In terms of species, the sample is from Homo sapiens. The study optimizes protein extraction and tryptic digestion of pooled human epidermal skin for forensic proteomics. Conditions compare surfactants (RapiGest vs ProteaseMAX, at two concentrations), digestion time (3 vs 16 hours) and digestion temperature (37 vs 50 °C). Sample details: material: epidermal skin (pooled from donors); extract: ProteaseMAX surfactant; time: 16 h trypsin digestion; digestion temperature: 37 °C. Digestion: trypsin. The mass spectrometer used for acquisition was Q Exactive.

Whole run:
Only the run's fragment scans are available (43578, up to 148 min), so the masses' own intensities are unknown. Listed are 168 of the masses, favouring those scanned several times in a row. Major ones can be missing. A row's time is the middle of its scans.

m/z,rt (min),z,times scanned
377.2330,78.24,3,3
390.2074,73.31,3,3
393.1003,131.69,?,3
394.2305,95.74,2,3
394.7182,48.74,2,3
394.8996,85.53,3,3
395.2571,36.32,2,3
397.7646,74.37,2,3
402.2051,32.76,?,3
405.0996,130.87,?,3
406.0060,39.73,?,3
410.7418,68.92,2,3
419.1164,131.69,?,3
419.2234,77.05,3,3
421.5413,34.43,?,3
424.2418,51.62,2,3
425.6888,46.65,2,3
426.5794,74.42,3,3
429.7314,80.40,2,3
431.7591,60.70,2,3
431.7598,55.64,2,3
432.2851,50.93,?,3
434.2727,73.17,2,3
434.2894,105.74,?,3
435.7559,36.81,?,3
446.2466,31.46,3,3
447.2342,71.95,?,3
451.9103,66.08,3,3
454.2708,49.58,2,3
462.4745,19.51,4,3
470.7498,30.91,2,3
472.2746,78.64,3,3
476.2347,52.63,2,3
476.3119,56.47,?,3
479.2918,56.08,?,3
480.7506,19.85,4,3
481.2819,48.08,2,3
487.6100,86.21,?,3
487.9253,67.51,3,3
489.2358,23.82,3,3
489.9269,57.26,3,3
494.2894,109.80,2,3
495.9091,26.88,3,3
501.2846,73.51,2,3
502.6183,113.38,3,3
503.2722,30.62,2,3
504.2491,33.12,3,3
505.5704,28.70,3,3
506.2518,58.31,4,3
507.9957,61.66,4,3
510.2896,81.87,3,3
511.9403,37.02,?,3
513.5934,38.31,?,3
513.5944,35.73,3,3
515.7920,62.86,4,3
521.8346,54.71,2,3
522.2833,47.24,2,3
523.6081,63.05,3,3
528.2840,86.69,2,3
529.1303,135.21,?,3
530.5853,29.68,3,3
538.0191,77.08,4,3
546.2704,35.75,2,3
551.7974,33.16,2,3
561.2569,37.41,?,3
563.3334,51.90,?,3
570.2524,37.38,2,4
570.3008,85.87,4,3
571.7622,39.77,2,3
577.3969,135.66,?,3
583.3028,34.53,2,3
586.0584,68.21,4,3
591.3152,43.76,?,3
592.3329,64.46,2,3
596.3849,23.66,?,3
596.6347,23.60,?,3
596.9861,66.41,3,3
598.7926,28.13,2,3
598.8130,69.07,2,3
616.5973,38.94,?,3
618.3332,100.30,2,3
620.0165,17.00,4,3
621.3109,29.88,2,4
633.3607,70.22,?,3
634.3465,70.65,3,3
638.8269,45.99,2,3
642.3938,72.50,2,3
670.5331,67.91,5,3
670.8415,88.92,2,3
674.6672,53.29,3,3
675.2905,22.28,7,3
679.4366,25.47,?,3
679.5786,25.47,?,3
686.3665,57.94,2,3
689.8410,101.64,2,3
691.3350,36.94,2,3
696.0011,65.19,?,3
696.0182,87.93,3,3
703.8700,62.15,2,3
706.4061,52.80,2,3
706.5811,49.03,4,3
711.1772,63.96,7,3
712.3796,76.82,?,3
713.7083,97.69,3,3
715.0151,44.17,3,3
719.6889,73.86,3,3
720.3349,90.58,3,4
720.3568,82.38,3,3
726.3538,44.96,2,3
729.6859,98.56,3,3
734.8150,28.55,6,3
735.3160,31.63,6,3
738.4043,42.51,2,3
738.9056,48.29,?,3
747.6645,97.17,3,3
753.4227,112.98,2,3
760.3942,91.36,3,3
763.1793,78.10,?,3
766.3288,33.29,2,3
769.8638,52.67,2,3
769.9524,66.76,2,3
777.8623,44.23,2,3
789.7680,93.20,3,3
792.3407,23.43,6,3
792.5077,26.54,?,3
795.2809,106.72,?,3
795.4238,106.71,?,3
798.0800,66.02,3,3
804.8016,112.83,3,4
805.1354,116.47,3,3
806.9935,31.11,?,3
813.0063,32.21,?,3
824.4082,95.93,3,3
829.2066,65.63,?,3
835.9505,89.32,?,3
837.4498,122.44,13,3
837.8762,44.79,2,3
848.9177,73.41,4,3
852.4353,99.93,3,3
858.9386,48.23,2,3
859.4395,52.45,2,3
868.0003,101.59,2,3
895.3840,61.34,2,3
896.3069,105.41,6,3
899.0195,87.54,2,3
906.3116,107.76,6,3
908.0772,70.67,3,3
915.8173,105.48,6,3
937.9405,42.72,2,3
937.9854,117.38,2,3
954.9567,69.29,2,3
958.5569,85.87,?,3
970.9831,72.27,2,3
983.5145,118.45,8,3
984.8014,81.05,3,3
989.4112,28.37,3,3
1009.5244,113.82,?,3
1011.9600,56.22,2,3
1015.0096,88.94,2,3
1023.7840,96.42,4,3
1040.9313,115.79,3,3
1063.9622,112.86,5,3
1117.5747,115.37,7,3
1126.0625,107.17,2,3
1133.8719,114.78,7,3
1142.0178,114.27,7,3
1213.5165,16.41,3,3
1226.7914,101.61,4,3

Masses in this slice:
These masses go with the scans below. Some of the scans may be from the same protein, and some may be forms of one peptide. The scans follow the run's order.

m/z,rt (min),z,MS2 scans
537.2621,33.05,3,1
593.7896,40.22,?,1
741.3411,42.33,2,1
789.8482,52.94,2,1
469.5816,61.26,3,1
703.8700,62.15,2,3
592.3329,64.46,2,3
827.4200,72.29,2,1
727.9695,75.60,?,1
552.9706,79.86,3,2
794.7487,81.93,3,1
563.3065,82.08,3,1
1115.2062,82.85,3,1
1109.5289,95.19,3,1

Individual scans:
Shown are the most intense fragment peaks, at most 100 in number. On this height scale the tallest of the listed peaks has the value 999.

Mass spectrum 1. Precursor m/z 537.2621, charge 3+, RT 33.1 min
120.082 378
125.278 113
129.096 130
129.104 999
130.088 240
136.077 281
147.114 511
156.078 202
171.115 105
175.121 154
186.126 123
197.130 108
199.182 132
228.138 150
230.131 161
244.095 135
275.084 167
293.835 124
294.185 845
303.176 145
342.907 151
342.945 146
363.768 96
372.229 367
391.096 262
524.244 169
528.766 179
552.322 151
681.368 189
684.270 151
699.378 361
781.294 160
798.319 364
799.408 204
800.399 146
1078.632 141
Top hit: KATAPTELNC(cam)DDFK
Match probability: 0.99
Ion assignments: {"147.114": "y1 +K", "294.185": "y2 +F", "524.244": "y4 +DD", "684.270": "y5 +C(cam)", "798.319": "y6 +N", "372.229": "b4", "699.378": "b7 +PTE", "129.104": "y1-H2O", "130.088": "y1-NH3", "781.294": "y6-NH3", "552.322": "b6-H2O", "681.368": "b7-H2O", "228.138": "int. LN", "275.084": "int. NC(cam)", "391.096": "int. C(cam)DD", "120.082": "imm F"}

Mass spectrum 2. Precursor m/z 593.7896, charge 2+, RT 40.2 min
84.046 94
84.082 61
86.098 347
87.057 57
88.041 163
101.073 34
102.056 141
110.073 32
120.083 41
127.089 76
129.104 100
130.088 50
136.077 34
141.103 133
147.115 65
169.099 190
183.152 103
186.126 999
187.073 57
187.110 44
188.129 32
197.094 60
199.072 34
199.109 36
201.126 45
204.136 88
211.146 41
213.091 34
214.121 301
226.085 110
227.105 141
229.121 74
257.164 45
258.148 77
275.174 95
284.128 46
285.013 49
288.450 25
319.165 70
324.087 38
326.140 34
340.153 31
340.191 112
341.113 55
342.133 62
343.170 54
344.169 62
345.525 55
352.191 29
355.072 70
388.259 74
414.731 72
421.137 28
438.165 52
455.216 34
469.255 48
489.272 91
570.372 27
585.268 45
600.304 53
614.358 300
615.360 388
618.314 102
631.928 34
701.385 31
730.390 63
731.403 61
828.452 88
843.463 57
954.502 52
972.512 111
Top hit: ENDPIEGLDGK
Match probability: 0.99
Ion assignments: {"147.115": "y1 +K", "204.136": "y2 +G", "319.165": "y3 +D", "489.272": "y5 +GL", "618.314": "y6 +E", "731.403": "y7 +I", "828.452": "y8 +P", "414.731": "y8 2+", "129.104": "y1-H2O", "130.088": "y1-NH3", "186.126": "y2-H2O", "187.110": "y2-NH3", "600.304": "y6-H2O", "226.085": "b2-H2O", "341.113": "b3-H2O", "438.165": "b4-H2O", "102.056": "a1", "340.191": "int. PIE", "455.216": "int. DPIE", "84.046": "imm E-H2O", "84.082": "imm K-NH3", "86.098": "imm L/I", "87.057": "imm N", "88.041": "imm D"}

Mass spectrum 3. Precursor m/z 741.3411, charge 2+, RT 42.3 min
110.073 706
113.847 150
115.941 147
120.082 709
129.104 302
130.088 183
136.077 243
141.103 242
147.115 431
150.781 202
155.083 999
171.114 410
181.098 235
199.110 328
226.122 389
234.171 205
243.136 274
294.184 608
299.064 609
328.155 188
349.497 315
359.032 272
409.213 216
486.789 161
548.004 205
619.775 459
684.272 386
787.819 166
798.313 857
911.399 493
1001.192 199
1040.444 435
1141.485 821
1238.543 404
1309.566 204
Compared with scan 1, the neutral mass is about 128.10 Da lighter. The peaks in common include scan 1's y1, y2, y5 and y6.
Top hit: ATAPTELNC(cam)DDFK
Match probability: 0.99
Ion assignments: {"147.115": "y1 +K", "294.184": "y2 +F", "409.213": "y3 +D", "684.272": "y5 +C(cam)D", "798.313": "y6 +N", "911.399": "y7 +L", "1040.444": "y8 +E", "1141.485": "y9 +T", "1238.543": "y10 +P", "619.775": "y10 2+", "1309.566": "y11 +A", "129.104": "y1-H2O", "130.088": "y1-NH3", "155.083": "b2-H2O", "226.122": "b3-H2O", "171.114": "int. PT-CO", "181.098": "int. PT-H2O", "199.110": "int. PT", "243.136": "int. EL", "328.155": "int. PTE", "120.082": "imm F"}

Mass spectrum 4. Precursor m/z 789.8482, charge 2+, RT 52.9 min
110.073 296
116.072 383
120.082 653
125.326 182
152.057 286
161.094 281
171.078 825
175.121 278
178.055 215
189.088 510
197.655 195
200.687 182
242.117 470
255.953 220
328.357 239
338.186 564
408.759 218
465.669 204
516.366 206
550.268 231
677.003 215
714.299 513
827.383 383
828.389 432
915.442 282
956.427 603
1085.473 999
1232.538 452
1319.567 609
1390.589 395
Top hit: STASFEELC(cam)SEYR
Match probability: 0.99
Ion assignments: {"175.121": "y1 +R", "338.186": "y2 +Y", "714.299": "y5 +C(cam)SE", "827.383": "y6 +L", "956.427": "y7 +E", "1085.473": "y8 +E", "1232.538": "y9 +F", "1319.567": "y10 +S", "1390.589": "y11 +A", "189.088": "b2 +ST", "171.078": "b2-H2O", "242.117": "b3-H2O", "161.094": "a2", "120.082": "imm F"}

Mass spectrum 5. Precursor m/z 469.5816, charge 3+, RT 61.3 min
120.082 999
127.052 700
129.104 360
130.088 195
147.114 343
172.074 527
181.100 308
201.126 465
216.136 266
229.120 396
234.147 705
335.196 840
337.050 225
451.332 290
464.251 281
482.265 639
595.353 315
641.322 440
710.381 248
Top hit: GNPTVEVDLFTSK
Match probability: 0.99
Ion assignments: {"147.114": "y1 +K", "234.147": "y2 +S", "335.196": "y3 +T", "482.265": "y4 +F", "595.353": "y5 +L", "710.381": "y6 +D", "172.074": "b2 +GN", "129.104": "y1-H2O", "130.088": "y1-NH3", "216.136": "y2-H2O", "464.251": "y4-H2O", "201.126": "int. TV", "229.120": "int. VE", "641.322": "int. PTVEVD", "120.082": "imm F"}

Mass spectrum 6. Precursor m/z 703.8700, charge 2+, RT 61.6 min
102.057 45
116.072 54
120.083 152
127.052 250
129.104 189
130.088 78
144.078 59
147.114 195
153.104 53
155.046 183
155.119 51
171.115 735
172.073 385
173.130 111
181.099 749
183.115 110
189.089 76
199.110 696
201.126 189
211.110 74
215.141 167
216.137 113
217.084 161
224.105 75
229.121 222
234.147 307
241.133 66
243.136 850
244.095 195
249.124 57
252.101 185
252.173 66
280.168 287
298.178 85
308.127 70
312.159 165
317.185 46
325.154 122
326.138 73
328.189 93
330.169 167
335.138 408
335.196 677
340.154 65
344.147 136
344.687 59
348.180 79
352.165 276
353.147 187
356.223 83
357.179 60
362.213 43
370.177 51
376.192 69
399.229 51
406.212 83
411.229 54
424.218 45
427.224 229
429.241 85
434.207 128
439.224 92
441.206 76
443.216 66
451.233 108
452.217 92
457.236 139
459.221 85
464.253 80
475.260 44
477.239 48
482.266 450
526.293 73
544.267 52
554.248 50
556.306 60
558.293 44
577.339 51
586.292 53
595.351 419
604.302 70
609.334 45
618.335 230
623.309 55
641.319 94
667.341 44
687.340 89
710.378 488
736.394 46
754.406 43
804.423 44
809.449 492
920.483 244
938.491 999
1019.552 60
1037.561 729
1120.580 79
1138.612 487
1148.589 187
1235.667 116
The same neutral mass as scan 5, in a different charge state and at about the same time. Shared peaks include that scan's b2, y1, y2, y3, y4, y5 and y6.
Top hit: GNPTVEVDLFTSK
Match probability: 0.99
Ion assignments: {"147.114": "y1 +K", "234.147": "y2 +S", "335.196": "y3 +T", "482.266": "y4 +F", "595.351": "y5 +L", "710.378": "y6 +D", "809.449": "y7 +V", "938.491": "y8 +E", "1037.561": "y9 +V", "1138.612": "y10 +T", "1235.667": "y11 +P", "618.335": "y11 2+", "172.073": "b2 +GN", "370.177": "b4 +PT", "129.104": "y1-H2O", "130.088": "y1-NH3", "216.137": "y2-H2O", "317.185": "y3-H2O", "464.253": "y4-H2O", "577.339": "y5-H2O", "920.483": "y8-H2O", "1019.552": "y9-H2O", "609.334": "y11-H2O 2+", "155.046": "b2-NH3", "252.101": "b3-NH3", "352.165": "b4-H2O", "353.147": "b4-NH3", "451.233": "b5-H2O", "452.217": "b5-NH3", "144.078": "a2", "241.133": "a3", "171.115": "int. PT-CO", "173.130": "int. TV-CO", "181.099": "int. PT-H2O", "183.115": "int. TV-H2O", "189.089": "int. TS", "199.110": "int. PT", "201.126": "int. TV", "211.110": "int. VE-H2O", "229.121": "int. VE", "249.124": "int. FT", "280.168": "int. PTV-H2O", "298.178": "int. PTV", "312.159": "int. TVE-H2O", "326.138": "int. EVD-H2O", "328.189": "int. VEV", "330.169": "int. TVE", "344.147": "int. EVD", "362.213": "int. LFT", "376.192": "int. DLF", "427.224": "int. PTVE", "429.241": "int. TVEV", "443.216": "int. VEVD", "457.236": "int. EVDL", "475.260": "int. VDLF", "477.239": "int. DLFT", "526.293": "int. PTVEV", "641.319": "int. PTVEVD", "102.057": "imm E", "120.083": "imm F"}

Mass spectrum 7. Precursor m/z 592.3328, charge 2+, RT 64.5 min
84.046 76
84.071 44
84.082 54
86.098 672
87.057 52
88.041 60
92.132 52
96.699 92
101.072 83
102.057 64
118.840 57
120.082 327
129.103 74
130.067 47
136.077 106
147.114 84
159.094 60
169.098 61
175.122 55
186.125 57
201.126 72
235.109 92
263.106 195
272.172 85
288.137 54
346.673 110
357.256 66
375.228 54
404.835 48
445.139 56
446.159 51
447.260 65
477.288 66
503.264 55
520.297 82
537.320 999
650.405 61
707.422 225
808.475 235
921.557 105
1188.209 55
Top hit: FDLTGIPPAPR
Match probability: 0.99
Ion assignments: {"175.122": "y1 +R", "272.172": "y2 +P", "537.320": "y5 +PPA", "650.405": "y6 +I", "707.422": "y7 +G", "808.475": "y8 +T", "921.557": "y9 +L", "263.106": "b2 +FD", "520.297": "y5-NH3", "235.109": "a2", "169.098": "int. PA", "86.098": "imm L/I", "88.041": "imm D", "120.082": "imm F"}

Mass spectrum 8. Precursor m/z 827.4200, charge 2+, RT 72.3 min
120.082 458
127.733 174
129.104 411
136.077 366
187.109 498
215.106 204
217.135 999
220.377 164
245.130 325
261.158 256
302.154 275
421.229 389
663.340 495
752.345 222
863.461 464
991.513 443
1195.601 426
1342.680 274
Top hit: DVPFGFQTVTSDVNK
Match probability: 0.99
Ion assignments: {"261.158": "y2 +NK", "663.340": "y6", "863.461": "y8 +TV", "991.513": "y9 +Q", "1195.601": "y11 +GF", "1342.680": "y12 +F", "215.106": "b2 +DV", "129.104": "y1-H2O", "187.109": "a2", "217.135": "int. PF-CO", "245.130": "int. PF", "302.154": "int. PFG", "120.082": "imm F"}

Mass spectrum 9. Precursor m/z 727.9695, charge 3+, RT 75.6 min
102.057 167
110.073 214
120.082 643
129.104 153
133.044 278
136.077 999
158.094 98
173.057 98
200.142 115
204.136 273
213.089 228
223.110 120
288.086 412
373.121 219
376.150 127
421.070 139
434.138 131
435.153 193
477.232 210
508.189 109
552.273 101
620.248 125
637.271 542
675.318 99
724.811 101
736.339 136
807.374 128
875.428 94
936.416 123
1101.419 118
Top hit: DGDFIC(cam)PDYYEAVC(cam)GTDGK
Match probability: 0.99
Ion assignments: {"204.136": "y2 +GK", "477.232": "y5 +GTD", "637.271": "y6 +C(cam)", "736.339": "y7 +V", "807.374": "y8 +A", "936.416": "y9 +E", "173.057": "b2 +DG", "288.086": "b3 +D", "435.153": "b4 +F", "129.104": "y1-H2O", "620.248": "y6-NH3", "213.089": "int. PD", "373.121": "int. C(cam)PD", "434.138": "int. C(cam)GTD", "102.057": "imm E", "120.082": "imm F", "133.044": "imm C(cam)", "136.077": "imm Y"}

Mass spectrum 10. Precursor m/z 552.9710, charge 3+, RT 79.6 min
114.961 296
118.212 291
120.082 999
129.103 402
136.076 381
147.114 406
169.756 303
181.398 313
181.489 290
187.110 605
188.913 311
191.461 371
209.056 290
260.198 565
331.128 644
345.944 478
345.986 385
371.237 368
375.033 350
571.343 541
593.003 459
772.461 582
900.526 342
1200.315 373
Top hit: SDQIAELQAQIAELK
Match probability: 0.90
Ion assignments: {"147.114": "y1 +K", "260.198": "y2 +L", "772.461": "y7", "900.526": "y8 +Q", "331.128": "b3 +SDQ", "129.103": "y1-H2O", "371.237": "y3-H2O"}

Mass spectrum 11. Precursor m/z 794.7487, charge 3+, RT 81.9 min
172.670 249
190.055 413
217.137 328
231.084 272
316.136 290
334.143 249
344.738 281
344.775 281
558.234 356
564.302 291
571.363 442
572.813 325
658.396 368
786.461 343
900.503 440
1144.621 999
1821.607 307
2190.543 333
Top hit: MTTLVTVEAEYPFNQSPVVTR
Match probability: 0.90
Ion assignments: {"571.363": "y5", "658.396": "y6 +S", "786.461": "y7 +Q", "900.503": "y8 +N", "1144.621": "y10 +PF", "572.813": "y10 2+", "334.143": "b3 +MTT", "564.302": "y10-NH3 2+", "316.136": "b3-H2O"}

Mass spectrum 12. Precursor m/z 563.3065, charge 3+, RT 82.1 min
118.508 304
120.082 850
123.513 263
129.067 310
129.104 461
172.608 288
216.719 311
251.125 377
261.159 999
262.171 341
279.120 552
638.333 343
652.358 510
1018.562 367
Top hit: KFFQSLDGIMFINK
Match probability: 0.60
Runners-up: none of these 0.40
Ion assignments: {"261.159": "y2 +NK", "652.358": "y5 +MFI", "638.333": "b5", "129.104": "y1-H2O", "120.082": "imm F"}

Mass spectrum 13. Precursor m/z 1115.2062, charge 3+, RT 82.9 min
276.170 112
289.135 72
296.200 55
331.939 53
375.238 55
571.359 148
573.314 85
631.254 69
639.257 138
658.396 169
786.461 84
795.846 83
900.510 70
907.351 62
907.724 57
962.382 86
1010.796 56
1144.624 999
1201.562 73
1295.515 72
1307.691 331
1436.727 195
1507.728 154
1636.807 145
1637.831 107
Relative to scan 11, the neutral mass is about 961.37 Da heavier. Shared peaks include scan 11's y5, y6, y7, y8 and y10. Shifted by that mass: that scan's b3 to 1295.515 (b11 here).
Top hit: C(cam)KPEDTAC(cam)MTTLVTVEAEYPFNQSPVVTR
Match probability: 0.90
Ion assignments: {"276.170": "y2 +TR", "375.238": "y3 +V", "571.359": "y5 +PV", "658.396": "y6 +S", "786.461": "y7 +Q", "900.510": "y8 +N", "1144.624": "y10 +PF", "1307.691": "y11 +Y", "1436.727": "y12 +E", "1636.807": "y14 +EA", "289.135": "b2 +C(cam)K", "962.382": "b8", "1295.515": "b11 +MTT", "639.257": "b11-H2O 2+", "795.846": "b14-H2O 2+", "296.200": "int. PVV"}

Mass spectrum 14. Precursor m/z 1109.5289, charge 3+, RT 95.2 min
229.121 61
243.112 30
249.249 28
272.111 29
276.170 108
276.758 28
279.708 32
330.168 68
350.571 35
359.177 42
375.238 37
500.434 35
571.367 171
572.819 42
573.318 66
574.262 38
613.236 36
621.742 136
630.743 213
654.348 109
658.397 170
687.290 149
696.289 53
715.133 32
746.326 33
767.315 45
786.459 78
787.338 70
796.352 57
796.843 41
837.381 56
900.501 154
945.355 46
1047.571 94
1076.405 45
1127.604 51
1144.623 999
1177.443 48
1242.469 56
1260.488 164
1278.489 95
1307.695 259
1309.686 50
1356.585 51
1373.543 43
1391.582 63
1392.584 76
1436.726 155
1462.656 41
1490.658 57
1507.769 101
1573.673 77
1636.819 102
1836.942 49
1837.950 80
Relative to scan 13, the neutral mass is about 17.03 Da lighter. Shared peaks include scan 13's y5, y6, y7, y8, y10, y11, y12 and y14. Shifted by that mass: that scan's b2 to 272.111, b8 to 945.355, b11 to 1278.489.
Top hit: C(pyrocam)KPEDTAC(cam)MTTLVTVEAEYPFNQSPVVTR
Match probability: 0.70
Runners-up: none of these 0.30
Ion assignments: {"276.170": "y2 +TR", "375.238": "y3 +V", "571.367": "y5 +PV", "658.397": "y6 +S", "786.459": "y7 +Q", "900.501": "y8 +N", "1047.571": "y9 +F", "1144.623": "y10 +P", "572.819": "y10 2+", "1307.695": "y11 +Y", "654.348": "y11 2+", "1436.726": "y12 +E", "1507.769": "y13 +A", "1636.819": "y14 +E", "1836.942": "y16 +TV", "272.111": "b2 +C(pyrocam)K", "613.236": "b5 +PED", "945.355": "b8 +TAC(cam)", "1076.405": "b9 +M", "1177.443": "b10 +T", "1278.489": "b11 +T", "1391.582": "b12 +L", "696.289": "b12 2+", "1490.658": "b13 +V", "796.352": "b14 2+ +T", "1127.604": "y10-NH3", "767.315": "b7-H2O", "1260.488": "b11-H2O", "630.743": "b11-H2O 2+", "1373.543": "b12-H2O", "687.290": "b12-H2O 2+", "1573.673": "b14-H2O", "787.338": "b14-H2O 2+", "837.381": "b15-NH3 2+", "1462.656": "a13", "229.121": "int. VE", "243.112": "int. NQ", "330.168": "int. TVE", "359.177": "int. PFN", "1392.584": "b12 isotope", "1837.950": "y16 isotope"}

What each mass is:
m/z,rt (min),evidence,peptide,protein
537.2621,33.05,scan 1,KATAPTELNC(cam)DDFK,SPINK5
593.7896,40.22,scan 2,ENDPIEGLDGK,SPINK5
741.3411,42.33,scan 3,ATAPTELNC(cam)DDFK,SPINK5
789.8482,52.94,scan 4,STASFEELC(cam)SEYR,SPINK5
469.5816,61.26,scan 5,GNPTVEVDLFTSK,ENO1
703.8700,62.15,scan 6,GNPTVEVDLFTSK,ENO1
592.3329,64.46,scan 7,FDLTGIPPAPR,HSPA5 (or a close relative)
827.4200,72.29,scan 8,DVPFGFQTVTSDVNK,SERPINB5
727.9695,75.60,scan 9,DGDFIC(cam)PDYYEAVC(cam)GTDGK,SPINK5
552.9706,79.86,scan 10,SDQIAELQAQIAELK,MYH9
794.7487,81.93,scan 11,MTTLVTVEAEYPFNQSPVVTR,SLURP1
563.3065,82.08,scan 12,KFFQSLDGIMFINK (uncertain),"SPINK5, if the peptide is right"
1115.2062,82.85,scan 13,C(cam)KPEDTAC(cam)MTTLVTVEAEYPFNQSPVVTR,SLURP1
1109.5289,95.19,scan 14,C(pyrocam)KPEDTAC(cam)MTTLVTVEAEYPFNQSPVVTR (uncertain),"SLURP1, if the peptide is right"

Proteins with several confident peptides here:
- Scans 1, 2, 3, 4 and 9: 5 peptides of Serine protease inhibitor Kazal-type 5 (SPINK5, Q9NQ38). These scans cover residues 88-101, 106-124, 429-441 and 584-594 of its 1064 residues. Scan 12 may belong here too.
- Scans 11 and 13: 2 peptides of Secreted Ly-6/uPAR-related protein 1 (SLURP1, P55000). These scans cover residues 43-71 of its 103 residues. Scan 14 may belong here too.